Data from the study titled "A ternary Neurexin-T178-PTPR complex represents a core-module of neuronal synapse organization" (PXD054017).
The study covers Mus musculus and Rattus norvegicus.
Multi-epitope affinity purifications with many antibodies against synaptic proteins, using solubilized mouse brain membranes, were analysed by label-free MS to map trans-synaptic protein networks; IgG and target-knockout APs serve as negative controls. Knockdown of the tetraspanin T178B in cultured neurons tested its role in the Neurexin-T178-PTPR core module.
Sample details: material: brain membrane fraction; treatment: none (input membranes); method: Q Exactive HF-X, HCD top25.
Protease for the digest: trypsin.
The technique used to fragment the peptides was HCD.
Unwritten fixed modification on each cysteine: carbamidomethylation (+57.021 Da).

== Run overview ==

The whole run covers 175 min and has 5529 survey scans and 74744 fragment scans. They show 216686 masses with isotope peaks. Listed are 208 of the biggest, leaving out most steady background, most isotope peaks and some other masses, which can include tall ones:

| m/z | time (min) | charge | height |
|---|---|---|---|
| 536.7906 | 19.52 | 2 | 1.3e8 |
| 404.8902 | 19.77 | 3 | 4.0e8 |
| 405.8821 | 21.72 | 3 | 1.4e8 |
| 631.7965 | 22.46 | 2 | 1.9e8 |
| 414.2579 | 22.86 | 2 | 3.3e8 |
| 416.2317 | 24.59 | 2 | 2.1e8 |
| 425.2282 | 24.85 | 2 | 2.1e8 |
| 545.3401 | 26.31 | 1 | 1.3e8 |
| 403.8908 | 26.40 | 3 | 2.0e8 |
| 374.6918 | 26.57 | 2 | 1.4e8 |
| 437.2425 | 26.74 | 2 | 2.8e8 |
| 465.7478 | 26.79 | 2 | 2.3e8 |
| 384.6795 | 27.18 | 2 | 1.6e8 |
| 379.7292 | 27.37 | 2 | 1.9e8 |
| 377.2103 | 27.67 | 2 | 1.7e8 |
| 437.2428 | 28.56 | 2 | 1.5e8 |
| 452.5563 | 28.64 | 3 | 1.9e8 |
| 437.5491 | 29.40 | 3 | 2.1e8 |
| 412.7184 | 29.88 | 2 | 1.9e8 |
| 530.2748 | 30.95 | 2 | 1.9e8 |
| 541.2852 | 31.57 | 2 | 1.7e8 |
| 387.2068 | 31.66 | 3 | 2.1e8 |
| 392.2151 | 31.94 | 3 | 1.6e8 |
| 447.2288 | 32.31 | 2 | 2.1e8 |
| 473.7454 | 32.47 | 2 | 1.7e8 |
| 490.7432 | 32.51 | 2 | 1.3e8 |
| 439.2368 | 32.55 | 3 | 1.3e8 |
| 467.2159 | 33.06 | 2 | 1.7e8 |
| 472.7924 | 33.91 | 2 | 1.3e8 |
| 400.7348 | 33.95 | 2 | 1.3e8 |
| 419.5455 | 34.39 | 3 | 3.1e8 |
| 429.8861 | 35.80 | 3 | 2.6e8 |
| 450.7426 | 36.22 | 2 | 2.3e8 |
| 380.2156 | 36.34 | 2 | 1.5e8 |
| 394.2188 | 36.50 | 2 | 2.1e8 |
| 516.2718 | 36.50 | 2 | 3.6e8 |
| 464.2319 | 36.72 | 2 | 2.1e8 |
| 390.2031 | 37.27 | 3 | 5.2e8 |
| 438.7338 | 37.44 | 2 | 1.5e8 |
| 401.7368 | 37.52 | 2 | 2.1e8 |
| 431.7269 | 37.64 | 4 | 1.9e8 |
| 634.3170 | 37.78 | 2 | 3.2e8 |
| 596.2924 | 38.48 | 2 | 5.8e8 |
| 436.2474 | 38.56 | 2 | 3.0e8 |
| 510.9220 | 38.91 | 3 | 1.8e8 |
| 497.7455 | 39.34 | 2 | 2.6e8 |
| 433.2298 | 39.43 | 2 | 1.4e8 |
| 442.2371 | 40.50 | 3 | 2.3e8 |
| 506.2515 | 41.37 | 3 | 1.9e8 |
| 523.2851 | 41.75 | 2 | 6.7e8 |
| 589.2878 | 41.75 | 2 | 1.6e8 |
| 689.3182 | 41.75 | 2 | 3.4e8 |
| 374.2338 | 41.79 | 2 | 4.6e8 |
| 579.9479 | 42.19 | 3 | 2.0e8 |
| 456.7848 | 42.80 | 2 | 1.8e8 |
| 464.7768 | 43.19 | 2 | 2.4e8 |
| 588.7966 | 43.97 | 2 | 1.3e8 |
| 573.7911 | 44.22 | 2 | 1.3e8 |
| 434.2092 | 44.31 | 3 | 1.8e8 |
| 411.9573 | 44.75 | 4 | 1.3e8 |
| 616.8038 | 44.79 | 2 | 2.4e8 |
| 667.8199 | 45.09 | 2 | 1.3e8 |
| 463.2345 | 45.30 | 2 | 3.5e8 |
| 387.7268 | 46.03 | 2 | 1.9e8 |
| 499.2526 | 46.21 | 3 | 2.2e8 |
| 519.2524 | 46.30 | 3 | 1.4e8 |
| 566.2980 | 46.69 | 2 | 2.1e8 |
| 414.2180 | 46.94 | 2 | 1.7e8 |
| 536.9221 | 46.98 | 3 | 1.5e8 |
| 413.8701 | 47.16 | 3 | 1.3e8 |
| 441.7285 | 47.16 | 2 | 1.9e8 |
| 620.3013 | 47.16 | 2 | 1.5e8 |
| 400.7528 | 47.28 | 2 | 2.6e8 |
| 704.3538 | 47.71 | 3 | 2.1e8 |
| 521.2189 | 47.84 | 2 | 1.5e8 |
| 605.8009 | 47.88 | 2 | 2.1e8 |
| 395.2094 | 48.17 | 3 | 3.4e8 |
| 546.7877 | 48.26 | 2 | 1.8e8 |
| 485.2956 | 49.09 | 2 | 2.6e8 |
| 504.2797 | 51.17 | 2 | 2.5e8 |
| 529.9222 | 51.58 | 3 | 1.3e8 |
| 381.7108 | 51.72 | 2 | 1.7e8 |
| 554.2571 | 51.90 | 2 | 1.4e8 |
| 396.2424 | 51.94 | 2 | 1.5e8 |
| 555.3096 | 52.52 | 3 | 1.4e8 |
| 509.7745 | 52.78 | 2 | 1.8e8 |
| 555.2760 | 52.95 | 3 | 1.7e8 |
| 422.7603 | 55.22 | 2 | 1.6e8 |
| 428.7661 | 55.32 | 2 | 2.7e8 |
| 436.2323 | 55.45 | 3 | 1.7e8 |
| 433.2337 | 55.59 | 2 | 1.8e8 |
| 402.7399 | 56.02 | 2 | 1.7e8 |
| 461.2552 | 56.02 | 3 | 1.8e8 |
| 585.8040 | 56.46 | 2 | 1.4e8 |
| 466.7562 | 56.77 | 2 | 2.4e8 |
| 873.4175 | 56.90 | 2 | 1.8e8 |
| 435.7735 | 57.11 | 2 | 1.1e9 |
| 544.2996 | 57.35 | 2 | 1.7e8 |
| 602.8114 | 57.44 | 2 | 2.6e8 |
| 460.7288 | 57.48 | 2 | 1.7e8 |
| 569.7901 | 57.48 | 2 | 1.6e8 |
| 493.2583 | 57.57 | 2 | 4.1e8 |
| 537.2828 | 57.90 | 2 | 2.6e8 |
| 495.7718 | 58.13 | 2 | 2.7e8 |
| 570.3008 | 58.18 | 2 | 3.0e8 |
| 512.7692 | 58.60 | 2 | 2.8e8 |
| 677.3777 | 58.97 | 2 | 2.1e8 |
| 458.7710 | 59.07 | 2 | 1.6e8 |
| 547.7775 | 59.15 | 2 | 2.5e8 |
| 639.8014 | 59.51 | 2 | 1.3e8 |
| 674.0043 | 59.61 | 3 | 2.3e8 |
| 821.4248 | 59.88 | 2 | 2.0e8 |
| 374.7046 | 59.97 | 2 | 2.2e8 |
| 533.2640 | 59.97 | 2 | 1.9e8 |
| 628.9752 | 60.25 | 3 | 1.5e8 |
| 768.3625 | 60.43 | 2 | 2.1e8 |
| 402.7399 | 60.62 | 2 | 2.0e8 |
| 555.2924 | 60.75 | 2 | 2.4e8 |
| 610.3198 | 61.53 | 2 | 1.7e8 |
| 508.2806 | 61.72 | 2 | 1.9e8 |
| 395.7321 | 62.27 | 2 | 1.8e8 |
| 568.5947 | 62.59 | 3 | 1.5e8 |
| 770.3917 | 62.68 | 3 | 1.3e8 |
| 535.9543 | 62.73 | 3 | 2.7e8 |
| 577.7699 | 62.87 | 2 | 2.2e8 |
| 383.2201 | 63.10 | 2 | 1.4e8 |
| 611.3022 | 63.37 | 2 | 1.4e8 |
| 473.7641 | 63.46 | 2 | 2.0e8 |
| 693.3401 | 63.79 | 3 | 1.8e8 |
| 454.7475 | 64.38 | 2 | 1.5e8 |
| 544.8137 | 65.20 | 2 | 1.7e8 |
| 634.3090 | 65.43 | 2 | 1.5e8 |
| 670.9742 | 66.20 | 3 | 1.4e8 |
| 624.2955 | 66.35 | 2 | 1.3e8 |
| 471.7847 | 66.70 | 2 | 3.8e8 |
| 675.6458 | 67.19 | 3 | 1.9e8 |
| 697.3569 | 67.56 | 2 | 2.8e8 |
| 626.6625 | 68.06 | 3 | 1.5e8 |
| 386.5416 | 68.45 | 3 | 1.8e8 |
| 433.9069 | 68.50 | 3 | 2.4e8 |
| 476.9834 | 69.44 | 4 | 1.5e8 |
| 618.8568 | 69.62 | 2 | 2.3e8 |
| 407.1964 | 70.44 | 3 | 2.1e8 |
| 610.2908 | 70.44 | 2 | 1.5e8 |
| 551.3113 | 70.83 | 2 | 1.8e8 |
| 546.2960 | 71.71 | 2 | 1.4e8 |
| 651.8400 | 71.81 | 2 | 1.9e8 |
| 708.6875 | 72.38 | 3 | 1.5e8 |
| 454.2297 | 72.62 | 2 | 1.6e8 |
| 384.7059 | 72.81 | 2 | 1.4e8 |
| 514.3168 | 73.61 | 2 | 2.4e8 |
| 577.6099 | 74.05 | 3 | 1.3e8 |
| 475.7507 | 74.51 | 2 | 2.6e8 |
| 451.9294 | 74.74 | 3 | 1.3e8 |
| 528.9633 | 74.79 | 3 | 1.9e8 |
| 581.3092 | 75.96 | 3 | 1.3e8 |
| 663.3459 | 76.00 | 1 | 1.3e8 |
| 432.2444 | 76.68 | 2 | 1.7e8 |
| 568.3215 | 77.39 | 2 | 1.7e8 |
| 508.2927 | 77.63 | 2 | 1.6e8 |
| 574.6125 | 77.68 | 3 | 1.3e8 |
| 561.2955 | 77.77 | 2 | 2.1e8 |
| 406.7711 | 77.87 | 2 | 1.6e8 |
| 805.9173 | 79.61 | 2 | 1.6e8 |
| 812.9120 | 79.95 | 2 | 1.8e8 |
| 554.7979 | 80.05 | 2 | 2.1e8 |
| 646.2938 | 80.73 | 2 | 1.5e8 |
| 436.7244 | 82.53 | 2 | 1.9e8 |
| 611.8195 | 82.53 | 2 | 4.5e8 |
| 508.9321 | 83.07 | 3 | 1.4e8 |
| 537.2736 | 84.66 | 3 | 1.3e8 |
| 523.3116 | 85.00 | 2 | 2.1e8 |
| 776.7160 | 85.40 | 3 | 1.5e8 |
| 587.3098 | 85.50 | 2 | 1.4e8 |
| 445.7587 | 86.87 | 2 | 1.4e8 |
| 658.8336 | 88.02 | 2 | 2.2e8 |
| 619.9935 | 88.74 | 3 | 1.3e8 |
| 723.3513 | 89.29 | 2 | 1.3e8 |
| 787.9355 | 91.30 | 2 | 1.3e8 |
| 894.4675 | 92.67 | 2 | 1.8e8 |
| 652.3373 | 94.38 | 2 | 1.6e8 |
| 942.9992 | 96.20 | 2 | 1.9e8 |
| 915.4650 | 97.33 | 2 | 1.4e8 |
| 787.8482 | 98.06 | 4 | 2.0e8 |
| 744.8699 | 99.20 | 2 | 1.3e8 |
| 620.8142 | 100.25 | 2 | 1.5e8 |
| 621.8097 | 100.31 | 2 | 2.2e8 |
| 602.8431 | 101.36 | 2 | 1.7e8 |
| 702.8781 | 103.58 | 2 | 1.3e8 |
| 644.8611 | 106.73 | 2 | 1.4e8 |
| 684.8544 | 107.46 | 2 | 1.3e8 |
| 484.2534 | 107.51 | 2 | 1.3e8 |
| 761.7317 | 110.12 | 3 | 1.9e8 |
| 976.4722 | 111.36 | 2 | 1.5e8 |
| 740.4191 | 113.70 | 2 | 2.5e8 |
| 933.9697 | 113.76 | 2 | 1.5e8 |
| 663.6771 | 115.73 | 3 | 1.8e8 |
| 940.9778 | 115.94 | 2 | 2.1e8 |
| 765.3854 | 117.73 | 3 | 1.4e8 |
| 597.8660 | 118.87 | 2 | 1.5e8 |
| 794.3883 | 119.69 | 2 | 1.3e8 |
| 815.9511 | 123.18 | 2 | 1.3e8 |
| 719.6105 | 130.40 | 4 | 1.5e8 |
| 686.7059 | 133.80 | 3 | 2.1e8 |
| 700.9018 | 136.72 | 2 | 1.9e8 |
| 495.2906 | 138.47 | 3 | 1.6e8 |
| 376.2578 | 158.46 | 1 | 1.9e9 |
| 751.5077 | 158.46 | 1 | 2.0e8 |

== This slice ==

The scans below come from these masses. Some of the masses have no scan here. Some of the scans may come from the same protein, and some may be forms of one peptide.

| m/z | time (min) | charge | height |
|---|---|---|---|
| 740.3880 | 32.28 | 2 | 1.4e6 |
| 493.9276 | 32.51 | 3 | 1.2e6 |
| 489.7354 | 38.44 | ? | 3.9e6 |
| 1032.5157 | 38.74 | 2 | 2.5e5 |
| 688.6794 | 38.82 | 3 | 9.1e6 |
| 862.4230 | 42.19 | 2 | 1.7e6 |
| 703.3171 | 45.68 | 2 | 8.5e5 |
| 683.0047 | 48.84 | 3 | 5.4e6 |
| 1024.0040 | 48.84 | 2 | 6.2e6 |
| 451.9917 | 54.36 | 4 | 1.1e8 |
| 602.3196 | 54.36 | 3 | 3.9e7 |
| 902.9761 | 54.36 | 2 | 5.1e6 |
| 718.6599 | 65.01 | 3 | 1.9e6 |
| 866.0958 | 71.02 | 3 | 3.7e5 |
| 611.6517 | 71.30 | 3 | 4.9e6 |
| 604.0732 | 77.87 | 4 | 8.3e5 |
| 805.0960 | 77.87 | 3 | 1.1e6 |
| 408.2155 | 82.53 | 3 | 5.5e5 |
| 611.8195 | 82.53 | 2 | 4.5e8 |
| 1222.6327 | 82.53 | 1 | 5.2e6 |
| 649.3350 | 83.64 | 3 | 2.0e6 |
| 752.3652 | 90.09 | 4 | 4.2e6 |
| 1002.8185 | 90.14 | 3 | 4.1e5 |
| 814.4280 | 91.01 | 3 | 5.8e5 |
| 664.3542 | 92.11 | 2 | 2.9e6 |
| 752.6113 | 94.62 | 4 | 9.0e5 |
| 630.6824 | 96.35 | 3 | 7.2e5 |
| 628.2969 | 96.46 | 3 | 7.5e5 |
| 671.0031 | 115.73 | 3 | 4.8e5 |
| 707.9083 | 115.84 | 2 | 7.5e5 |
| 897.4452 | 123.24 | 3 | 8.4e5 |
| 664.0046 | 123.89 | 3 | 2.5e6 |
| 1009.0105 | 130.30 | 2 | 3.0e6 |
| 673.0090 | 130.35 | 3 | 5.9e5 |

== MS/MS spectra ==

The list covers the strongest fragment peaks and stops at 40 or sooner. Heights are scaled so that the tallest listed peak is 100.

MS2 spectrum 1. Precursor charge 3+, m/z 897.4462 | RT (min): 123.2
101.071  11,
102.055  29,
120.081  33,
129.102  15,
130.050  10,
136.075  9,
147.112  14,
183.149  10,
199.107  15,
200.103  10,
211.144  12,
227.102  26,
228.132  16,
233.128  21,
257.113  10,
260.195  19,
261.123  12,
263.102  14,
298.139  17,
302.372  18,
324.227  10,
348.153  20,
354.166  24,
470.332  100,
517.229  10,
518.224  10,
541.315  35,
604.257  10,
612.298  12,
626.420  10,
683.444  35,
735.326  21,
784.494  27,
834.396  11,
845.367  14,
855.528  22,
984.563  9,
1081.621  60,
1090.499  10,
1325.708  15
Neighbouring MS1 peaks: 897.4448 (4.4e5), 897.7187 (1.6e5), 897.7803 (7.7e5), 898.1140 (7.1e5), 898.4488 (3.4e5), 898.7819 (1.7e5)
Possible identities: {"(+27.99)-VEPYSSTAQVQFDEPEATGGVPILK": "90%"}
From: Neural cell adhesion molecule 1 (Ncam1, P13595)
Ions assigned: 470.332 y4+ | 1081.621 y11+ | 541.315 y11++ | 683.444 y7+ | 120.081 imm(F) | 102.055 imm(E) | 784.494 y8+ | 227.102 internal EP | 354.166 b3+ | 855.528 y9+ | 233.128 internal PY-CO | 348.153 internal PYS | 260.195 y2+ | 298.139 internal PEA | 228.132 internal QV | 199.107 internal EP-CO | 1325.708 y13+ | 129.102 y1-H2O+ | 845.367 b8-H2O+ | 147.112 y1+ | 263.102 internal FD | 261.123 internal PY | 211.144 internal PI | 101.071 imm(Q) | 183.149 internal PI-CO | 324.227 internal PIL | 257.113 b2+ | 200.103 internal AQ | 604.257 b5+ | 517.229 b4+ | 626.420 y6+ | 1090.499 b10+ | 136.075 imm(Y) | 984.563 y10+

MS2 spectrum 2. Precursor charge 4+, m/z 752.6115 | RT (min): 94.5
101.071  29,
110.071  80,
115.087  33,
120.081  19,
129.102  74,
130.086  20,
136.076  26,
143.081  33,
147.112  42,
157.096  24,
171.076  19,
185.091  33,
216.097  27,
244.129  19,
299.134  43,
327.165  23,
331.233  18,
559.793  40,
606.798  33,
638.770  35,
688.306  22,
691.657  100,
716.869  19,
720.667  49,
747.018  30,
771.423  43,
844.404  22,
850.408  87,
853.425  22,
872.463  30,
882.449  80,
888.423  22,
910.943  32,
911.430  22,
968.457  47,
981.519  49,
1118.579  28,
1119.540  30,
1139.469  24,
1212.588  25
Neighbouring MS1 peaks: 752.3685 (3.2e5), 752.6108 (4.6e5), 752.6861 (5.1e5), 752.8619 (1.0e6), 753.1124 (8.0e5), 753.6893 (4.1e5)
Possible identities: {"AATTN(+0.98)PSQGEDLKMDEGNFKTPDIDLAK": "40%", "AATTNPSQ(+0.98)GEDLKMDEGNFKTPDIDLAK": "20%", "AATTNPSQGEDLKMDEGN(+0.98)FKTPDIDLAK": "20%"}
From: Neural cell adhesion molecule 1 (Ncam1, P13595), if the peptide is right
Ions assigned, assuming the first: 129.102 y1-H2O+ | 771.423 y7+ | 147.112 y1+ | 143.081 b2+ | 115.087 a2+ | 872.463 y8+ | 101.071 imm(Q) | 327.165 b4-H2O+ | 888.423 y24+++ | 130.086 y1-NH3+ | 120.081 imm(F) | 244.129 b3+ | 331.233 y3+

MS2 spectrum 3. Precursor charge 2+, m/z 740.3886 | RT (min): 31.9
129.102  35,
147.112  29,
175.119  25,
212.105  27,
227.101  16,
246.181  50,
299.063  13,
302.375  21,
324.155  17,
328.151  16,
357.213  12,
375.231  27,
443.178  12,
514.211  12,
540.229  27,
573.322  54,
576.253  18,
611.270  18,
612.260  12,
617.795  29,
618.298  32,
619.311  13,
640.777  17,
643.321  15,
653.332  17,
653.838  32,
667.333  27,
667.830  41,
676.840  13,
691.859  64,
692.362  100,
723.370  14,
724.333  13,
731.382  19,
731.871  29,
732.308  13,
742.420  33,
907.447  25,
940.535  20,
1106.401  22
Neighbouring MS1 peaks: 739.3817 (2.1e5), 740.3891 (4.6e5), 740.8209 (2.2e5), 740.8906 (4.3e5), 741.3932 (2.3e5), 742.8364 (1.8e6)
Possible identities: {"PPESEAKPAPTEVK": "99%"}
From: Neural cell adhesion molecule 1 (Ncam1, P13595)
Ions assigned: 692.362 y13++ isotope | 691.859 y13++ | 573.322 y5+ | 246.181 y2+ | 667.830 b13++ isotope | 129.102 y1-H2O+ | 618.298 b12++ isotope | 731.871 prec-NH3++ | 147.112 y1+ | 617.795 b12++ | 540.229 b5+ | 667.333 b13++ | 907.447 b9+ | 940.535 y9+ | 731.382 prec-H2O++ | 611.270 b6+ | 324.155 b3+ | 227.101 internal PE | 328.151 internal PTE | 357.213 y3-H2O+ | 514.211 internal PESEA | 443.178 internal PESE

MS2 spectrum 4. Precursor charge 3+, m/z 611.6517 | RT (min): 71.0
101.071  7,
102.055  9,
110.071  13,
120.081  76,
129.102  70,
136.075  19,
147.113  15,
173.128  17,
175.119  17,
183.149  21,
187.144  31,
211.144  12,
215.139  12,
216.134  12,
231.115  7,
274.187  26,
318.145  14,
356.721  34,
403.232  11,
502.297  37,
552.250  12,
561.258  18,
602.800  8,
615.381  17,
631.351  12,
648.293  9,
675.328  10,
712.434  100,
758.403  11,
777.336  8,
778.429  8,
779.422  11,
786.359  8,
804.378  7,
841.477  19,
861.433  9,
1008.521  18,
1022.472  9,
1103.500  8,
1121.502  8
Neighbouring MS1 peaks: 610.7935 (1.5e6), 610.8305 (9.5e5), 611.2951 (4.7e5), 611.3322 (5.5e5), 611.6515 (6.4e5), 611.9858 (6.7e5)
Possible identities: {"(+27.99)-AAFSKDESKEPIVEVR": "85%"}
From: Neural cell adhesion molecule 1 (Ncam1, P13595)
Ions assigned: 712.434 y6+ | 120.081 imm(F) | 502.297 y4+ | 356.721 y6++ | 274.187 y2+ | 183.149 internal PI-CO | 841.477 y7+ | 561.258 b10++ | 175.119 y1+ | 615.381 y5+ | 318.145 b3+ | 211.144 internal PI | 216.134 internal SK | 552.250 b10-H2O++ | 758.403 y13++ | 403.232 y3+ | 102.055 imm(E) | 648.293 b6+ | 1103.500 b10-H2O+ | 1121.502 b10+ | 777.336 b7+

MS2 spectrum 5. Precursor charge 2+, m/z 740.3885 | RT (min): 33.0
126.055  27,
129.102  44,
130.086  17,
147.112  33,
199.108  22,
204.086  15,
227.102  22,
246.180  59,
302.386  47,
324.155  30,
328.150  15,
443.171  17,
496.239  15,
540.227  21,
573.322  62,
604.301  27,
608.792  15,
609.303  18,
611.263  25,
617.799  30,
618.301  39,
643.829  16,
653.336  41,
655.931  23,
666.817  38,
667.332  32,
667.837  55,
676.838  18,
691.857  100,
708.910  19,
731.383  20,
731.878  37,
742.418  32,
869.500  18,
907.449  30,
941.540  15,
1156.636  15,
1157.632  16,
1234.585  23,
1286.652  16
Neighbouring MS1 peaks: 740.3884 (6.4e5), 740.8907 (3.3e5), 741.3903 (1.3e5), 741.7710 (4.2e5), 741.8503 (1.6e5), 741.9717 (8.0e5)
Same precursor as scan 3. The peaks in common include scan 3's b6+, b9+, b12++, b13++, y1+, y2+, y5+ and y13++.
Possible identities: {"PPESEAKPAPTEVK": "99%"}
From: Neural cell adhesion molecule 1 (Ncam1, P13595)
Ions assigned: 691.857 y13++ | 573.322 y5+ | 246.180 y2+ | 129.102 y1-H2O+ | 618.301 b12++ isotope | 731.878 prec-NH3++ | 147.112 y1+ | 667.332 b13++ | 324.155 b3+ | 907.449 b9+ | 617.799 b12++ | 611.263 b6+ | 1234.585 b12+ | 199.108 internal PT | 227.102 internal PE | 540.227 b5+ | 731.383 prec-H2O++ | 869.500 y8+ | 609.303 b12-H2O++ isotope | 130.086 y1-NH3+ | 443.171 internal PESE | 608.792 b12-H2O++ | 496.239 internal PAPTE | 328.150 internal PTE

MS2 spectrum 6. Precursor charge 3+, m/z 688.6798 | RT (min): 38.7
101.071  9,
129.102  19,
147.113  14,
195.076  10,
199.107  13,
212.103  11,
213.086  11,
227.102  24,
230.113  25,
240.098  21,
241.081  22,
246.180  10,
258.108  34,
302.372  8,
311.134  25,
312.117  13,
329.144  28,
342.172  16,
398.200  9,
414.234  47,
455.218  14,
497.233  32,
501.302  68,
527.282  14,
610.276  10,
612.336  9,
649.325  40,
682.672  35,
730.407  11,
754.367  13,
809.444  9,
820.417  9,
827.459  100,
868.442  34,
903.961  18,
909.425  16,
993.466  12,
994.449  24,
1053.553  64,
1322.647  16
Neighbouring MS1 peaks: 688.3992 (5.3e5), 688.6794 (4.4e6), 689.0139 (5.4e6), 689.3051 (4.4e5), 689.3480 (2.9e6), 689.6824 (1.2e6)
Possible identities: {"QEAPSTKGPDPEPTQPGTVK": "90%"}
From: Neural cell adhesion molecule 1 (Ncam1, P13595)
Ions assigned: 827.459 y8+ | 501.302 y5+ | 1053.553 y10+ | 414.234 y8++ | 682.672 prec-H2O+++ | 258.108 b2+ | 868.442 y17++ | 497.233 b10-H2O++ | 329.144 b3+ | 230.113 a2+ | 311.134 b3-H2O+ | 227.102 internal PE | 994.449 b10-NH3+ | 241.081 b2-NH3+ | 240.098 b2-H2O+ | 129.102 y1-H2O+ | 903.961 y18++ | 1322.647 y13+ | 527.282 y10++ | 147.113 y1+ | 312.117 b3-NH3+ | 199.107 internal PT | 993.466 b10-H2O+ | 213.086 internal PD | 730.407 y7+ | 610.276 b12-H2O++ | 246.180 y2+ | 101.071 a1+ | 612.336 y6-NH3+ | 809.444 y8-H2O+ | 398.200 internal KGPD

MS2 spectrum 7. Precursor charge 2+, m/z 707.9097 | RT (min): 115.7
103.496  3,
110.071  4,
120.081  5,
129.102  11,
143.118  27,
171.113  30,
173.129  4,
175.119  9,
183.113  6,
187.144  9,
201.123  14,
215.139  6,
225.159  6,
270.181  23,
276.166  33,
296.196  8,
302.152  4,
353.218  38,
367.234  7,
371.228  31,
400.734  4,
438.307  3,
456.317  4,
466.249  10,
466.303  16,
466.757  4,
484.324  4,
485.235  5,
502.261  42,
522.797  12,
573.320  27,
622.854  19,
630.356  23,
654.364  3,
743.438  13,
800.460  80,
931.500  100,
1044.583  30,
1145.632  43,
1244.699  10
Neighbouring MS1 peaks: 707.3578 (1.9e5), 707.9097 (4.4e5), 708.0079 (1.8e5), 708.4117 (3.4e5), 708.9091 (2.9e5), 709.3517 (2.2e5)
Possible identities: {"GIVTIMGLKPETR": "99%"}
From: Neural cell adhesion molecule 1 (Ncam1, P13595)
Ions assigned: 931.500 y8+ | 800.460 y7+ | 1145.632 y10+ | 502.261 y4+ | 353.218 b4-H2O+ | 276.166 y2+ | 371.228 b4+ | 171.113 b2+ | 1044.583 y9+ | 573.320 y10++ | 143.118 a2+ | 270.181 b3+ | 630.356 y5+ | 622.854 y11++ | 466.303 b5-H2O+ | 201.123 internal VT | 743.438 y6+ | 522.797 y9++ | 1244.699 y11+ | 466.249 y8++ | 187.144 internal TI-CO | 175.119 y1+ | 215.139 internal TI | 183.113 internal VT-H2O | 485.235 y4-NH3+ | 400.734 y7++ | 173.129 internal VT-CO | 302.152 internal IMG | 466.757 y8++ isotope | 654.364 b7-H2O+

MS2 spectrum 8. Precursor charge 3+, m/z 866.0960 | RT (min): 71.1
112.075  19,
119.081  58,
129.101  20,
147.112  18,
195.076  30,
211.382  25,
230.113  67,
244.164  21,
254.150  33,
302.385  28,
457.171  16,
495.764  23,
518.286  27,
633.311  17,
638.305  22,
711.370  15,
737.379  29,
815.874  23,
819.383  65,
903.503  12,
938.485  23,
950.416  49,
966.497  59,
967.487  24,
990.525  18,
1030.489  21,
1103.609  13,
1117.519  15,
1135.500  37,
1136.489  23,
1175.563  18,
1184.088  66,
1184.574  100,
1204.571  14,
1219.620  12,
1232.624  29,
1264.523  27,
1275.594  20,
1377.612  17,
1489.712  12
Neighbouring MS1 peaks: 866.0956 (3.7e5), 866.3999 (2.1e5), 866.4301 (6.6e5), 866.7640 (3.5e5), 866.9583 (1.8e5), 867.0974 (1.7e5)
Possible identities: {"TQPVREPSAPK(+27.99)LEGQMGEDGNSIK": "40%"}
From: Neural cell adhesion molecule 1 (Ncam1, P13595), if the peptide is right
Ions assigned: 1184.574 y22++ isotope | 230.113 b2+ | 1184.088 y22++ | 819.383 y8+ | 966.497 b9+ | 950.416 y9+ | 1135.500 y11+ | 254.150 internal PK(+27.99) | 518.286 y5+ | 1264.523 y12+ | 967.487 b9+ isotope | 815.874 y15++ | 1136.489 y11+ isotope | 938.485 a9+ | 129.101 y1-H2O+ | 147.112 y1+ | 1175.563 y22-NH3++ | 633.311 y6+ | 1377.612 y13+ | 1117.519 y11-H2O+ | 711.370 b6+ | 1219.620 b11+

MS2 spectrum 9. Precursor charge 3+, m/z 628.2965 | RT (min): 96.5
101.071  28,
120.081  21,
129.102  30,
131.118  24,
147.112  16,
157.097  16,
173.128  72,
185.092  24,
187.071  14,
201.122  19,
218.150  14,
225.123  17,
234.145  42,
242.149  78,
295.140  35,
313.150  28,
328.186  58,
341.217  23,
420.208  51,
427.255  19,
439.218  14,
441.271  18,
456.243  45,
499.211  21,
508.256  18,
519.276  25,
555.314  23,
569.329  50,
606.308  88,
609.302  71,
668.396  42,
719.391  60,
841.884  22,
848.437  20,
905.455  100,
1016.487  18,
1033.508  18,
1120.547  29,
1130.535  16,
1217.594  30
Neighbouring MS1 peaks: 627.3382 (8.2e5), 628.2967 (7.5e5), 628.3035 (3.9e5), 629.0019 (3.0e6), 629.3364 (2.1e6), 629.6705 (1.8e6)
Possible identities: {"SLGEESWHFKWYDAK": "60%"}
From: Neural cell adhesion molecule 1 (Ncam1, P13595), if the peptide is right
Ions assigned: 173.128 a2+ | 129.102 y1-H2O+ | 841.884 y13++ | 120.081 imm(F) | 201.122 b2+ | 147.112 y1+ | 218.150 y2+

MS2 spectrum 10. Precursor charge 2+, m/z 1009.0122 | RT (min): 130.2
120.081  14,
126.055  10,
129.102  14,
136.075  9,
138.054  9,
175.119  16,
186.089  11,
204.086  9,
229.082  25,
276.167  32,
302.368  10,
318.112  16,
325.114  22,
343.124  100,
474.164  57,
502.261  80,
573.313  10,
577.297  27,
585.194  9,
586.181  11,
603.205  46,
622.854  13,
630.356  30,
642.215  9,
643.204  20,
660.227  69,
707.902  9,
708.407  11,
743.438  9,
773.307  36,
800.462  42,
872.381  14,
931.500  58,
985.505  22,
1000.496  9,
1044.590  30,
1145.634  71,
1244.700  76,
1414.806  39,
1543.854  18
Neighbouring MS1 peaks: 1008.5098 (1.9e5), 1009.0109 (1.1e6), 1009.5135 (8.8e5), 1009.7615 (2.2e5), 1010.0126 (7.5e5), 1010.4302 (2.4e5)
Compared with scan 7, this peptide measures about 602.20 Da heavier. The peaks in common include scan 7's y5+, y6+, y7+, y8+, y9+, y10+, y11+ and y11++. Shifted by that mass: that scan's b2+ to 773.307 (b7+ here), b3+ to 872.381 (b8+ here).
Possible identities: {"(+27.99)-EANMEGIVTIMGLKPETR": "90%"}
From: Neural cell adhesion molecule 1 (Ncam1, P13595)
Ions assigned: 343.124 b3+ | 502.261 y4+ | 1244.700 y11+ | 1145.634 y10+ | 660.227 b6+ | 931.500 y8+ | 474.164 b4+ | 603.205 b5+ | 800.462 y7+ | 1414.806 y13+ | 773.307 b7+ | 276.167 y2+ | 1044.590 y9+ | 630.356 y5+ | 229.082 b2+ | 325.114 b3-H2O+ | 643.204 b6-NH3+ | 1543.854 y14+ | 175.119 y1+ | 318.112 internal MEG | 872.381 b8+ | 622.854 y11++ | 586.181 b5-NH3+ | 186.089 internal AN | 708.407 y13++ isotope | 707.902 y13++ | 585.194 b5-H2O+ | 743.438 y6+ | 642.215 b6-H2O+ | 1000.496 prec-NH3++

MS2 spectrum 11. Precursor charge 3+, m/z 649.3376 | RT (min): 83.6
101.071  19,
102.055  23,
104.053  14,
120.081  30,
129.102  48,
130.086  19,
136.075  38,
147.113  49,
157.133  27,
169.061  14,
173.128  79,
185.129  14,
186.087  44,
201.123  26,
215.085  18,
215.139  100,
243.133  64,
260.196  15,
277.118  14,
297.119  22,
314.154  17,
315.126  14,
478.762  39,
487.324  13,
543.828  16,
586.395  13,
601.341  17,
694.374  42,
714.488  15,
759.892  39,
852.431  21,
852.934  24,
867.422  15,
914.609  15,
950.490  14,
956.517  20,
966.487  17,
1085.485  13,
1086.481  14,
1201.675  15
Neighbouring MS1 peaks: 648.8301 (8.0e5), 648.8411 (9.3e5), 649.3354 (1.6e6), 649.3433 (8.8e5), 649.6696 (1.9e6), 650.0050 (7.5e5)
Possible identities: {"LEGQMGEDGN(+0.98)SIKVNLIK": "95%"}
From: Neural cell adhesion molecule 1 (Ncam1, P13595)
Ions assigned: 215.139 a2+ | 173.128 internal SI-CO | 243.133 b2+ | 147.113 y1+ | 129.102 y1-H2O+ | 186.087 internal GQ | 694.374 y13++ | 759.892 y14++ | 201.123 internal SI | 852.934 y16++ isotope | 102.055 imm(E) | 297.119 internal EGQ-H2O | 852.431 y16++ | 130.086 y1-NH3+ | 101.071 imm(Q) | 601.341 y11++ | 543.828 y10++ | 914.609 y8+ | 714.488 y6+ | 1201.675 y11+ | 260.196 y2+ | 104.053 imm(M) | 315.126 internal EGQ | 487.324 y4+ | 586.395 y5+

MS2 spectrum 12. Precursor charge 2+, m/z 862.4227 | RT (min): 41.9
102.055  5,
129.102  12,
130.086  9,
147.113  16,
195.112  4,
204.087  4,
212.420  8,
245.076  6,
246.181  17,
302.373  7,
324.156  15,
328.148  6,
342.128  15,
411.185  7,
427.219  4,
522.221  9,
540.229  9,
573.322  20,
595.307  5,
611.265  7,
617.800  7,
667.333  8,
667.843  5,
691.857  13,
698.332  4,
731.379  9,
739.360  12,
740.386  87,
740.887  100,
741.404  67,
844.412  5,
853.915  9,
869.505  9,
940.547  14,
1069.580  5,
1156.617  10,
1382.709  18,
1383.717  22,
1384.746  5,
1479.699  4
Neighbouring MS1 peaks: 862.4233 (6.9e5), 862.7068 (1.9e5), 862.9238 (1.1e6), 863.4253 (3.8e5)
Against scan 3, this peptide measures about 244.07 Da heavier. The peaks in common include that scan's y1+, y2+, y5+, y9+ and y13++.
Possible identities: {"(+27.99)-SEPPESEAKPAPTEVK": "70%", "S(+27.99)EPPESEAKPAPTEVK": "15%"}
From: Neural cell adhesion molecule 1 (Ncam1, P13595)
Ions assigned, assuming the first: 740.887 y14++ isotope | 740.386 y14++ | 741.404 y7+ | 1383.717 y13+ isotope | 573.322 y5+ | 1382.709 y13+ | 246.181 y2+ | 147.113 y1+ | 342.128 b3+ | 324.156 internal EPP | 940.547 y9+ | 691.857 y13++ | 129.102 y1-H2O+ | 1156.617 y11+ | 869.505 y8+ | 540.229 internal PPESE | 853.915 prec-NH3++ | 130.086 y1-NH3+ | 731.379 y14-H2O++ | 611.265 internal PPESEA | 411.185 internal PPES | 245.076 b2+ | 328.148 internal PTE | 102.055 imm(E) | 595.307 internal PAPTEV | 1069.580 y10+ | 427.219 internal PTEV | 195.112 internal PP

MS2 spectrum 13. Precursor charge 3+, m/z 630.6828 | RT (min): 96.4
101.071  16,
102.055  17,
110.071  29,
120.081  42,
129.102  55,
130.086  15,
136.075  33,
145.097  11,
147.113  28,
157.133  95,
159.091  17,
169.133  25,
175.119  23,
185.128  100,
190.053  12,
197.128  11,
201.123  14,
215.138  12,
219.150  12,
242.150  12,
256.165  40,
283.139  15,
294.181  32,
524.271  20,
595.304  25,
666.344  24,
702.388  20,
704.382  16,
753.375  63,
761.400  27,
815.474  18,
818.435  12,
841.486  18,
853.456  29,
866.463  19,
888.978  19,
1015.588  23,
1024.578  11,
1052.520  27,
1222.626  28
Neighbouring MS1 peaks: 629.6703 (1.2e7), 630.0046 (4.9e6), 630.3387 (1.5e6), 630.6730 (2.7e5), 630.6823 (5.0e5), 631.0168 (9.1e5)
Possible identities: {"LAALNGKGLGEISAATEFK": "99%"}
From: Neural cell adhesion molecule 1 (Ncam1, P13595)
Ions assigned: 185.128 b2+ | 157.133 a2+ | 753.375 y7+ | 129.102 y1-H2O+ | 120.081 imm(F) | 256.165 b3+ | 294.181 y2+ | 853.456 y17++ | 147.113 y1+ | 1222.626 y12+ | 761.400 y15++ | 1052.520 y10+ | 595.304 y5+ | 666.344 y6+ | 524.271 y4+ | 888.978 y18++ | 866.463 y8+ | 102.055 imm(E) | 704.382 y14++ | 130.086 y1-NH3+ | 201.123 internal IS | 1024.578 b11+

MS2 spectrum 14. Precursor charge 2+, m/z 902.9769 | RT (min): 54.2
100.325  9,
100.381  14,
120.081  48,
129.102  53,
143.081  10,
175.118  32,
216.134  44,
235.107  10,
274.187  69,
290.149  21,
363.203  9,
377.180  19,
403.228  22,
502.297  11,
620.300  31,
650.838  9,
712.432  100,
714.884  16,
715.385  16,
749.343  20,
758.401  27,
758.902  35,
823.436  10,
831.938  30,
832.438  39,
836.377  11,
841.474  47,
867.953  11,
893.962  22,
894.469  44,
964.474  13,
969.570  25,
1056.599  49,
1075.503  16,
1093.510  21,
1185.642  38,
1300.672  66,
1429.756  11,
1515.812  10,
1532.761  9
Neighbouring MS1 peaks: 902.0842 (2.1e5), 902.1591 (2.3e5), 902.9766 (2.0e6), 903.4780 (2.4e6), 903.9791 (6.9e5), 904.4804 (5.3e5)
Compared with scan 4, the neutral mass is about 27.99 Da lighter. The peaks in common include scan 4's y1+, y2+, y3+, y4+, y6+, y7+ and y13++. Moved by the same mass: scan 4's b3+ to 290.149, b6+ to 620.300, b7+ to 749.343, b10+ to 1093.510.
Possible identities: {"AAFSKDESKEPIVEVR": "99%"}
From: Neural cell adhesion molecule 1 (Ncam1, P13595)
Ions assigned: 712.432 y6+ | 274.187 y2+ | 1300.672 y11+ | 1056.599 y9+ | 120.081 imm(F) | 841.474 y7+ | 216.134 internal SK | 894.469 prec-H2O++ isotope | 832.438 y14++ isotope | 1185.642 y10+ | 758.902 y13++ isotope | 175.118 y1+ | 620.300 b6+ | 831.938 y14++ | 758.401 y13++ | 969.570 y8+ | 403.228 y3+ | 893.962 prec-H2O++ | 1093.510 b10+ | 290.149 b3+ | 749.343 b7+ | 377.180 b4+ | 715.385 y12++ isotope | 1075.503 b10-H2O+ | 714.884 y12++ | 964.474 b9+ | 502.297 y4+ | 836.377 b8+ | 143.081 b2+ | 235.107 internal FS | 363.203 internal FSK | 650.838 y11++

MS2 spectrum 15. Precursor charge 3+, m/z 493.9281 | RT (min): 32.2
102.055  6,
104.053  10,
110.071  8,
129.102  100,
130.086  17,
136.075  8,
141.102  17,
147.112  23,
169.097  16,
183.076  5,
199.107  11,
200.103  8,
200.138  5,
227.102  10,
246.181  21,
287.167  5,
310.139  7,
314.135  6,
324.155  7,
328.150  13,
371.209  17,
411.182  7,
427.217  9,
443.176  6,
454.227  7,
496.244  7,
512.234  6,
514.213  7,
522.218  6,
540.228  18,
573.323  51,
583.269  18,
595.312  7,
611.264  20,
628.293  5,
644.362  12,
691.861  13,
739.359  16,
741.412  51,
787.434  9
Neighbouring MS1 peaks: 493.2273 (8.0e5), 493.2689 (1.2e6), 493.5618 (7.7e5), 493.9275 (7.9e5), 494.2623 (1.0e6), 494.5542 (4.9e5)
The same neutral mass as scan 5, in a different charge state. The peaks in common include that scan's b3+, b5+, b6+, y1+, y2+, y5+ and y13++.
Possible identities: {"PPESEAKPAPTEVK": "99%"}
From: Neural cell adhesion molecule 1 (Ncam1, P13595)
Ions assigned: 129.102 y1-H2O+ | 573.323 y5+ | 741.412 y7+ | 147.112 y1+ | 246.181 y2+ | 611.264 b6+ | 583.269 a6+ | 540.228 b5+ | 130.086 y1-NH3+ | 371.209 y7++ | 141.102 internal PA-CO | 169.097 internal PA | 739.359 b7+ | 691.861 y13++ | 328.150 internal PTE | 644.362 y6+ | 199.107 internal PT | 227.102 internal PE | 427.217 internal PTEV | 595.312 internal PAPTEV | 324.155 b3+ | 496.244 internal PAPTE | 514.213 internal PESEA | 310.139 internal PTE-H2O | 454.227 b9++ | 411.182 b4+ | 512.234 a5+ | 443.176 internal PESE | 102.055 imm(E) | 314.135 internal PES | 522.218 b5-H2O+ | 200.138 internal AK | 287.167 y5++

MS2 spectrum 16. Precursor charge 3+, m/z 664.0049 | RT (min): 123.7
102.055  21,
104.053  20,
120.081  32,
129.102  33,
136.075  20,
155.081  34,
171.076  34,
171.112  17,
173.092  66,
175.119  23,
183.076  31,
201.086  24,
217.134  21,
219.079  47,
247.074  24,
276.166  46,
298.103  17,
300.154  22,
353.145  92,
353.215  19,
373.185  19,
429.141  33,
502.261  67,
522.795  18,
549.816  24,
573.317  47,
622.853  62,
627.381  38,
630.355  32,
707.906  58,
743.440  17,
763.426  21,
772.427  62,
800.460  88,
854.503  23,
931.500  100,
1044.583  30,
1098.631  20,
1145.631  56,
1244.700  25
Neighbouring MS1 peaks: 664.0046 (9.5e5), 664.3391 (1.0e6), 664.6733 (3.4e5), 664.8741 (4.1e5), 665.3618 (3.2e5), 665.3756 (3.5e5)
Possible identities: {"EAN(+0.98)MEGIVTIMGLKPETR": "40%"}
From: Neural cell adhesion molecule 1 (Ncam1, P13595), if the peptide is right
Ions assigned: 931.500 y8+ | 800.460 y7+ | 502.261 y4+ | 173.092 a2+ | 772.427 y14++ | 622.853 y11++ | 707.906 y13++ | 1145.631 y10+ | 573.317 y10++ | 219.079 internal N(+0.98)M-CO | 276.166 y2+ | 429.141 b4-H2O+ | 630.355 y5+ | 183.076 b2-H2O+ | 1044.583 y9+ | 1244.700 y11+ | 201.086 b2+ | 247.074 internal N(+0.98)M | 175.119 y1+ | 300.154 internal EGI | 763.426 y14-H2O++ | 102.055 a1+ | 104.053 imm(M) | 522.795 y9++ | 171.112 internal GI | 743.440 y6+ | 298.103 b3-H2O+

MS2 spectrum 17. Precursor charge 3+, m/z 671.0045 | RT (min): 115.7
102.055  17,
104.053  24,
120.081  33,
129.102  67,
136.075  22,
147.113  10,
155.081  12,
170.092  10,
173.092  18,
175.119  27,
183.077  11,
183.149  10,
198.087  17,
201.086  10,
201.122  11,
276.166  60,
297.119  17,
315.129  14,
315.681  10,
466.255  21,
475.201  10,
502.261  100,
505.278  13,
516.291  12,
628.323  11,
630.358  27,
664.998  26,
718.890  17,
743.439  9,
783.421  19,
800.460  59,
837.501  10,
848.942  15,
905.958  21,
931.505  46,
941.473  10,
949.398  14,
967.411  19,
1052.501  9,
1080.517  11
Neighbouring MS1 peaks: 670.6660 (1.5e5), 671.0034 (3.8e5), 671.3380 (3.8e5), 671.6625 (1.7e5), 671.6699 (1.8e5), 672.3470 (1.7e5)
Relative to scan 10, the neutral mass is about 6.02 Da lighter. Recurring here: scan 10's y1+, y2+, y4+, y5+, y6+, y7+ and y8+.
Possible identities: {"EANMEGIVTIMGLKPETR + a sodium ion in place of a proton (+21.982 Da) (site open)": "90%"}
From: Neural cell adhesion molecule 1 (Ncam1, P13595)
Ions assigned: 502.261 y4+ | 276.166 y2+ | 800.460 y7+ | 931.505 y8+ | 630.358 y5+ | 175.119 y1+ | 664.998 prec-H2O+++ | 104.053 imm(M) | 466.255 y8++ | 905.958 y16++ | 783.421 y14++ | 967.411 b9+ | 173.092 a2+ | 297.119 b3-H2O+ | 102.055 a1+ | 848.942 y15++ | 315.129 b3+ | 949.398 b9-H2O+ | 201.122 internal VT | 183.077 b2-H2O+ | 941.473 y17++ | 315.681 y5++ | 201.086 b2+ | 743.439 y6+

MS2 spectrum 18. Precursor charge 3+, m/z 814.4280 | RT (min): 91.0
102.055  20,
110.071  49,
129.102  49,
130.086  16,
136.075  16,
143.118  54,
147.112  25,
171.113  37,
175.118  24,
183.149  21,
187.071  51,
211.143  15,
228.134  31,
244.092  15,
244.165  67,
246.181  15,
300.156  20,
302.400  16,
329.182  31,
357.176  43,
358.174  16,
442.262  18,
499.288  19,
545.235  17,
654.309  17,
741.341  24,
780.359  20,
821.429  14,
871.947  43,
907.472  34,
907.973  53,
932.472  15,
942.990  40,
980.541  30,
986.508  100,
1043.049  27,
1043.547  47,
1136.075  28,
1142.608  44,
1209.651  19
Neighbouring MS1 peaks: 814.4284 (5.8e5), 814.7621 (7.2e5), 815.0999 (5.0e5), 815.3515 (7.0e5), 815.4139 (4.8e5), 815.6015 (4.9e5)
Possible identities: {"GLGEISAATEFK(+27.99)TQPVREPSAPK": "45%", "GLGEISAAT(+27.99)EFKTQPVREPSAPK": "25%", "GLGEISAATEFKT(+27.99)QPVREPSAPK": "10%"}
From: Neural cell adhesion molecule 1 (Ncam1, P13595), if the peptide is right
Ions assigned, assuming the first: 986.508 y18++ | 244.165 y2+ | 143.118 a2+ | 907.973 b17++ isotope | 187.071 internal GE | 129.102 y1-H2O+ | 1043.547 y19++ isotope | 357.176 b4+ | 871.947 y15++ | 942.990 y17++ | 171.113 b2+ | 907.472 b17++ | 329.182 a4+ | 228.134 b3+ | 980.541 y9+ | 1136.075 y21++ | 1043.049 y19++ | 147.112 y1+ | 102.055 imm(E) | 300.156 internal LGE | 1209.651 y11+ | 499.288 y5+ | 130.086 y1-NH3+ | 358.174 b4+ isotope | 821.429 y14++

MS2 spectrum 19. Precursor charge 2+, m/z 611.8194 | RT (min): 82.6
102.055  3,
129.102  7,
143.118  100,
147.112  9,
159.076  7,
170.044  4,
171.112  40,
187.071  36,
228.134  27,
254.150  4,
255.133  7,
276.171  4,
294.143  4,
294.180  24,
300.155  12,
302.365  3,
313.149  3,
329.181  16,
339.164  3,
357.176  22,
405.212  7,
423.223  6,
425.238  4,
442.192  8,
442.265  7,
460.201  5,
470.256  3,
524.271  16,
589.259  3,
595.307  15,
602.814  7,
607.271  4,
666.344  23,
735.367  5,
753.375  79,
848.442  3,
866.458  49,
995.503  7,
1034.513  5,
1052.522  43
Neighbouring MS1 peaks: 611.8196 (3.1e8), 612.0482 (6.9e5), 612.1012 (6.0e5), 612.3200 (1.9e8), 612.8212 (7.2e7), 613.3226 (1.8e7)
Against scan 13, the neutral mass is about 667.40 Da lighter. Shared peaks include scan 13's y1+, y2+, y4+, y5+, y6+, y7+, y8+ and y10+. Shifted by that mass: that scan's b11+ to 357.176 (b4+ here).
Possible identities: {"GLGEISAATEFK": "99%"}
From: Neural cell adhesion molecule 1 (Ncam1, P13595)
Ions assigned: 143.118 a2+ | 753.375 y7+ | 866.458 y8+ | 1052.522 y10+ | 171.112 b2+ | 187.071 internal GE | 228.134 b3+ | 294.180 y2+ | 666.344 y6+ | 357.176 b4+ | 524.271 y4+ | 329.181 a4+ | 595.307 y5+ | 300.155 internal LGE | 147.112 y1+ | 405.212 y3-H2O+ | 159.076 internal SA | 995.503 y9+ | 442.265 a5+ | 129.102 y1-H2O+ | 602.814 prec-H2O++ | 423.223 y3+ | 1034.513 y10-H2O+ | 735.367 y7-H2O+ | 276.171 y2-H2O+ | 470.256 b5+ | 102.055 imm(E) | 848.442 y8-H2O+ | 339.164 b4-H2O+

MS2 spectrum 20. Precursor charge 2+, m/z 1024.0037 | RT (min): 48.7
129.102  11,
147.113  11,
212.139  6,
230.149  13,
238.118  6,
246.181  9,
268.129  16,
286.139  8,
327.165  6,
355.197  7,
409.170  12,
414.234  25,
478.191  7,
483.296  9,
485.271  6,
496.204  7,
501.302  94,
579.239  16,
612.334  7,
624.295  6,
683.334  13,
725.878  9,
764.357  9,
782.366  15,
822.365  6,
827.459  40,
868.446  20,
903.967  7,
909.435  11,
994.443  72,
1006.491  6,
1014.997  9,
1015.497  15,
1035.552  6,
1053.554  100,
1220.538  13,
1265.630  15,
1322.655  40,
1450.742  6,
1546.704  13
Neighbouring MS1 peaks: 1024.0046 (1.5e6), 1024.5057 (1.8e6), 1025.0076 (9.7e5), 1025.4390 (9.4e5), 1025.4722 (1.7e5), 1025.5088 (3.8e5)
Relative to scan 6, the neutral mass is about 17.02 Da lighter. Shared peaks include that scan's y1+, y2+, y5+, y8+, y10+, y13+, y17++ and y18++.
Possible identities: {"(-17.03)-QEAPSTKGPDPEPTQPGTVK": "99%"}
From: Neural cell adhesion molecule 1 (Ncam1, P13595)
Ions assigned: 1053.554 y10+ | 501.302 y5+ | 994.443 b10+ | 1322.655 y13+ | 827.459 y8+ | 414.234 internal PSTK | 868.446 y17++ | 579.239 b6-H2O+ | 268.129 internal PST-H2O | 1265.630 y12+ | 782.366 b8+ | 1015.497 prec-H2O++ isotope | 1546.704 b15+ | 230.149 internal TK | 1220.538 b12+ | 409.170 b4+ | 129.102 y1-H2O+ | 147.113 y1+ | 483.296 y5-H2O+ | 725.878 y14++ | 764.357 b8-H2O+ | 1014.997 prec-H2O++ | 246.181 y2+ | 286.139 internal PST | 496.204 b5+ | 478.191 b5-H2O+ | 612.334 y6-NH3+ | 355.197 internal PGTV | 903.967 y18++ | 212.139 internal TK-H2O | 327.165 internal PTQ | 1035.552 y10-H2O+ | 1450.742 y14+

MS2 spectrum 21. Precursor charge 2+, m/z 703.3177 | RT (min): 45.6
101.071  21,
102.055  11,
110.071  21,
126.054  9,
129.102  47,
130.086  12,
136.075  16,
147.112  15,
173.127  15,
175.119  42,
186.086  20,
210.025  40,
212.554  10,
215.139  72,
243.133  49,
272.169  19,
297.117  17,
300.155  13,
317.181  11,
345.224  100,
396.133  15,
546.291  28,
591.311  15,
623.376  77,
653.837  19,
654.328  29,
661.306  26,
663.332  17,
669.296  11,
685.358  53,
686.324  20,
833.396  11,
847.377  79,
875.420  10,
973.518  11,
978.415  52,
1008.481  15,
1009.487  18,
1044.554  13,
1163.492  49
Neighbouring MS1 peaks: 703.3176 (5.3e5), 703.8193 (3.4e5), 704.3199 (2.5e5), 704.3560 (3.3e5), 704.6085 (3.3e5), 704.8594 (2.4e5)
Compared with scan 11, this peptide measures about 540.37 Da lighter. Shared peaks include that scan's b2+ and y1+. Shifted by that mass: scan 11's y11+ to 661.306 (y6+ here).
Possible identities: {"LEGQMGEDGNS(+27.99)IK": "85%"}
From: Neural cell adhesion molecule 1 (Ncam1, P13595)
Ions assigned: 847.377 y8+ | 215.139 a2+ | 978.415 y9+ | 1163.492 y11+ | 243.133 b2+ | 129.102 y1-H2O+ | 546.291 y5+ | 661.306 y6+ | 101.071 imm(Q) | 147.112 y1+ | 300.155 b3+ | 130.086 y1-NH3+ | 102.055 imm(E)

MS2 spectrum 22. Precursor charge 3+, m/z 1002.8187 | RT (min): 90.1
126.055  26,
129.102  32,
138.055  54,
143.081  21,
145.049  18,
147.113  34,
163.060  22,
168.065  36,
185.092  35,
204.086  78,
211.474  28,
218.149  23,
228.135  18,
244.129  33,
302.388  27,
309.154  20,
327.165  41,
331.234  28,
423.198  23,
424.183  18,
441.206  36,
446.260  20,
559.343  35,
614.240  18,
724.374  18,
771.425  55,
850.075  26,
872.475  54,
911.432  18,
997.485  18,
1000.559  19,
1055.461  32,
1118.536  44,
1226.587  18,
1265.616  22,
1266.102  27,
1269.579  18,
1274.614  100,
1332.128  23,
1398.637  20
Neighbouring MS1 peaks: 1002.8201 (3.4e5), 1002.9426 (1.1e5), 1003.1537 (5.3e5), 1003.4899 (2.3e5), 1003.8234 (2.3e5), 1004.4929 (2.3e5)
Possible identities: {"AATTNPSQGEDLKMDEGNFKTPDIDLAK": "90%"}
From: Neural cell adhesion molecule 1 (Ncam1, P13595)
Ions assigned: 1274.614 y23++ | 771.425 y7+ | 872.475 y8+ | 327.165 b4-H2O+ | 441.206 b5-H2O+ | 559.343 y5+ | 185.092 internal PS | 147.113 y1+ | 244.129 b3+ | 129.102 y1-H2O+ | 331.234 y3+ | 1266.102 y23-NH3++ | 218.149 y2+ | 1265.616 y23-H2O++ | 143.081 b2+ | 446.260 y4+ | 1000.559 y9+ | 614.240 internal PSQGED | 724.374 y13++

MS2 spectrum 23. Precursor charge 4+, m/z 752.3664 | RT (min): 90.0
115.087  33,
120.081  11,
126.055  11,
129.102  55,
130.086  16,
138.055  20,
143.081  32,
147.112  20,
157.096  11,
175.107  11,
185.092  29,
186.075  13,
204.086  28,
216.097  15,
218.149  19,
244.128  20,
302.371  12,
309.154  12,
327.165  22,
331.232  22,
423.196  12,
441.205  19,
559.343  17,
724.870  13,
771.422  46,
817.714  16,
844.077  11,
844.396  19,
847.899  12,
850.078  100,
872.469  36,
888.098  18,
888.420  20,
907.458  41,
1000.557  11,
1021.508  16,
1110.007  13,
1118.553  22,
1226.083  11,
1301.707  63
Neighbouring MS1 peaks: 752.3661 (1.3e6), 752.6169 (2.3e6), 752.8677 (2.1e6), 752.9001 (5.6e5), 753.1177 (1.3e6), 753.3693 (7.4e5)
The same neutral mass as scan 22, in a different charge state and at about the same time. Recurring here: scan 22's b3+, y1+, y2+, y3+, y5+, y7+, y8+ and y9+.
Possible identities: {"AATTNPSQGEDLKMDEGNFKTPDIDLAK": "90%"}
From: Neural cell adhesion molecule 1 (Ncam1, P13595)
Ions assigned: 850.078 y23+++ | 129.102 y1-H2O+ | 771.422 y7+ | 872.469 y8+ | 115.087 a2+ | 143.081 b2+ | 185.092 internal PS | 331.232 y3+ | 327.165 b4-H2O+ | 244.128 b3+ | 888.420 y24+++ isotope | 147.112 y1+ | 218.149 y2+ | 441.205 b5-H2O+ | 888.098 y24+++ | 559.343 y5+ | 130.086 y1-NH3+ | 216.097 internal TN | 1110.007 b21-NH3++ | 1000.557 y9+ | 120.081 imm(F) | 1226.083 y22++ | 157.096 internal PS-CO

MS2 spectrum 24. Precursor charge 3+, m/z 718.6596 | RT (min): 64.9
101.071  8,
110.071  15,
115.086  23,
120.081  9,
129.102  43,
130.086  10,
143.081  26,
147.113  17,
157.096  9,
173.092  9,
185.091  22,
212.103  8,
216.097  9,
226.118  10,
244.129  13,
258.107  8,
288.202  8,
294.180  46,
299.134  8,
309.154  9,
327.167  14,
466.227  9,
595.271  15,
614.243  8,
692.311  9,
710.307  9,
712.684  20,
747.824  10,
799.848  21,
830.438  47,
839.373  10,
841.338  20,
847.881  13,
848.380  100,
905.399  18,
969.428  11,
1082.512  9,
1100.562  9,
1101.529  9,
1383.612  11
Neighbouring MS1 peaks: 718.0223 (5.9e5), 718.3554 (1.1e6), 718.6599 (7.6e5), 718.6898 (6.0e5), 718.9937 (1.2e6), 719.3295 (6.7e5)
Against scan 22, this peptide measures about 852.48 Da lighter. The peaks in common include scan 22's b2+, b3+ and y1+. Shifted by that mass, divided by the ion's charge: that scan's y23++ to 848.380 (y15++ here).
Possible identities: {"AATTNPSQGEDLKMDEGN(+0.98)FK": "98%"}
From: Neural cell adhesion molecule 1 (Ncam1, P13595)
Ions assigned: 848.380 y15++ | 294.180 y2+ | 129.102 y1-H2O+ | 143.081 b2+ | 115.086 a2+ | 185.091 internal PS | 799.848 y14++ | 841.338 y7+ | 905.399 y16++ | 147.113 y1+ | 595.271 y5+ | 327.167 b4-H2O+ | 244.129 b3+ | 969.428 y8+ | 1383.612 y12+ | 839.373 y15-H2O++ | 747.824 y13-NH3++ | 226.118 b3-H2O+ | 130.086 y1-NH3+ | 157.096 internal PS-CO | 692.311 y12++ | 120.081 imm(F) | 173.092 internal AT | 710.307 y6+ | 216.097 internal TN | 466.227 y4+ | 1082.512 y9+ | 101.071 imm(Q) | 212.103 internal NP | 614.243 internal PSQGED | 299.134 internal NPS

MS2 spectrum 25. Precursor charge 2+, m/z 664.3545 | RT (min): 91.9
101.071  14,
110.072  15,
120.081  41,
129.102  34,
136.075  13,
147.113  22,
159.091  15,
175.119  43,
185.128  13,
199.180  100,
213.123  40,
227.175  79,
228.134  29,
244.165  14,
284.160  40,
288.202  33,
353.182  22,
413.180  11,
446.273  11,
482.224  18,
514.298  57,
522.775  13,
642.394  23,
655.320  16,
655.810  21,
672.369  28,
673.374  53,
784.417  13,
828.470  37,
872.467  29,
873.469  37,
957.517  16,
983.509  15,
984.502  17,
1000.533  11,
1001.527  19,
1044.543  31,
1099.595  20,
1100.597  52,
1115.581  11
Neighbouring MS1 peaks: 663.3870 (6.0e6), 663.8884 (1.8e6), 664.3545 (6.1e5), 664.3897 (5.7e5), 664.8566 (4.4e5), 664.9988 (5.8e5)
Possible identities: {"(+27.99)-ALASEWKPEIR": "85%"}
From: Neural cell adhesion molecule 1 (Ncam1, P13595)
Ions assigned: 514.298 y4+ | 175.119 y1+ | 284.160 b3+ | 213.123 b2+ | 828.470 y6+ | 288.202 y2+ | 1044.543 y8+ | 642.394 y5+ | 353.182 b4-H2O+ | 482.224 b5-H2O+ | 957.517 y7+ | 159.091 imm(W) | 522.775 y8++ | 185.128 a2+ | 1115.581 y9+

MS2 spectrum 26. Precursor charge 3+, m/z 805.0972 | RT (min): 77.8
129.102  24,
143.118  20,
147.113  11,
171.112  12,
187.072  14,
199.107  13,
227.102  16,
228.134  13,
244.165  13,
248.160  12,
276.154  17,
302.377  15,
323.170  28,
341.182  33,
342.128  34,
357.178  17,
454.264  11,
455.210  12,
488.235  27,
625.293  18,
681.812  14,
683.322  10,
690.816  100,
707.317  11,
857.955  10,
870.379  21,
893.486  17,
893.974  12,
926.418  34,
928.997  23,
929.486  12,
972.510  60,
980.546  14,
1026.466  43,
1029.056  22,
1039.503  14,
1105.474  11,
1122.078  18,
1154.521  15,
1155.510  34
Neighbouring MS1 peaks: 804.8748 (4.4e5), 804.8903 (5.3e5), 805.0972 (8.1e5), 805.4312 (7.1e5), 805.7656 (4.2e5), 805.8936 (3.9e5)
Relative to scan 19, this peptide measures about 1190.65 Da heavier. Recurring here: that scan's b2+, b3+, b4+ and y1+.
Possible identities: {"GLGEISAATEFKTQPVREPSAPK": "99%"}
From: Neural cell adhesion molecule 1 (Ncam1, P13595)
Ions assigned: 972.510 y18++ | 129.102 y1-H2O+ | 928.997 y17++ | 1029.056 y19++ | 143.118 a2+ | 1122.078 y21++ | 893.486 b17++ | 357.178 b4+ | 980.546 y9+ | 228.134 b3+ | 244.165 y2+ | 929.486 y17++ isotope | 171.112 b2+ | 893.974 b17++ isotope | 147.113 y1+ | 857.955 y15++

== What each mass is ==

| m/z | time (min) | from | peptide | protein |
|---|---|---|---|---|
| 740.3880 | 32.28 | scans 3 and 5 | PPESEAKPAPTEVK | Ncam1 |
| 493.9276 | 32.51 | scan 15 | PPESEAKPAPTEVK | Ncam1 |
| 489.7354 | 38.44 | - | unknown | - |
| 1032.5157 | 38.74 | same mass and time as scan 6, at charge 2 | QEAPSTKGPDPEPTQPGTVK | Ncam1 |
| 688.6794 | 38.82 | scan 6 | QEAPSTKGPDPEPTQPGTVK | Ncam1 |
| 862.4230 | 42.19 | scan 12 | (+27.99)-SEPPESEAKPAPTEVK (site uncertain) | Ncam1 |
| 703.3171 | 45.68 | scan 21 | LEGQMGEDGNS(+27.99)IK | Ncam1 |
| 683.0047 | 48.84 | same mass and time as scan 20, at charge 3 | (-17.03)-QEAPSTKGPDPEPTQPGTVK | Ncam1 |
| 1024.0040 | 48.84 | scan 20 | (-17.03)-QEAPSTKGPDPEPTQPGTVK | Ncam1 |
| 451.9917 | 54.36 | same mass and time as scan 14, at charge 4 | AAFSKDESKEPIVEVR | Ncam1 |
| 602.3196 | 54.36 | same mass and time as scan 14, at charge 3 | AAFSKDESKEPIVEVR | Ncam1 |
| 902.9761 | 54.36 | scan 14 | AAFSKDESKEPIVEVR | Ncam1 |
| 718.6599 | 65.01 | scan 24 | AATTNPSQGEDLKMDEGN(+0.98)FK | Ncam1 |
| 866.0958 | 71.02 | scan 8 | TQPVREPSAPK(+27.99)LEGQMGEDGNSIK (only a guess) | Ncam1, if the peptide is right |
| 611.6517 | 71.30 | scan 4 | (+27.99)-AAFSKDESKEPIVEVR | Ncam1 |
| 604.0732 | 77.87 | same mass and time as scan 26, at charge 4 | GLGEISAATEFKTQPVREPSAPK | Ncam1 |
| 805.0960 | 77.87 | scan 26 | GLGEISAATEFKTQPVREPSAPK | Ncam1 |
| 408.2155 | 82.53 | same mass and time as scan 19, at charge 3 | GLGEISAATEFK | Ncam1 |
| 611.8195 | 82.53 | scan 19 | GLGEISAATEFK | Ncam1 |
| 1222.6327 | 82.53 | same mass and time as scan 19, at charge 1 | GLGEISAATEFK | Ncam1 |
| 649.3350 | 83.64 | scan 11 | LEGQMGEDGN(+0.98)SIKVNLIK | Ncam1 |
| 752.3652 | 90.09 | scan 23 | AATTNPSQGEDLKMDEGNFKTPDIDLAK | Ncam1 |
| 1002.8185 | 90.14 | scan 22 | AATTNPSQGEDLKMDEGNFKTPDIDLAK | Ncam1 |
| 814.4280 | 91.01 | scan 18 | GLGEISAATEFK(+27.99)TQPVREPSAPK (only a guess) | Ncam1, if the peptide is right |
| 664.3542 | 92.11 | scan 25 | (+27.99)-ALASEWKPEIR | Ncam1 |
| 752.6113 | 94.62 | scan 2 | AATTN(+0.98)PSQGEDLKMDEGNFKTPDIDLAK (only a guess) | Ncam1, if the peptide is right |
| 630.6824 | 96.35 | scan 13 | LAALNGKGLGEISAATEFK | Ncam1 |
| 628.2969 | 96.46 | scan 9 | SLGEESWHFKWYDAK (uncertain) | Ncam1, if the peptide is right |
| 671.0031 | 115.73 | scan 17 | EANMEGIVTIMGLKPETR with a sodium ion in place of a proton (+21.982 Da); the site is not settled | Ncam1 |
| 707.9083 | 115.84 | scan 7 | GIVTIMGLKPETR | Ncam1 |
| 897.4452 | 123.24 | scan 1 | (+27.99)-VEPYSSTAQVQFDEPEATGGVPILK | Ncam1 |
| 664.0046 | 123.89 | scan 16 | EAN(+0.98)MEGIVTIMGLKPETR (only a guess) | Ncam1, if the peptide is right |
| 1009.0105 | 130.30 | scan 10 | (+27.99)-EANMEGIVTIMGLKPETR | Ncam1 |
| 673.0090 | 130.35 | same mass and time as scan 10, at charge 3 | (+27.99)-EANMEGIVTIMGLKPETR | Ncam1 |

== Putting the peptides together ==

- Scans 1, 3, 4, 5, 6, 7, 10, 11, 12, 13, 14, 15, 17, 19, 20, 21, 22, 23, 24, 25 and 26: 15 peptides of Neural cell adhesion molecule 1 (Ncam1, P13595). These scans cover residues 509-533, 555-572, 577-624, 641-651, 767-782, 975-994, 1010-1037 and 1084-1099 of its 1115 residues. Scans 2, 8, 9, 16 and 18 may belong here too.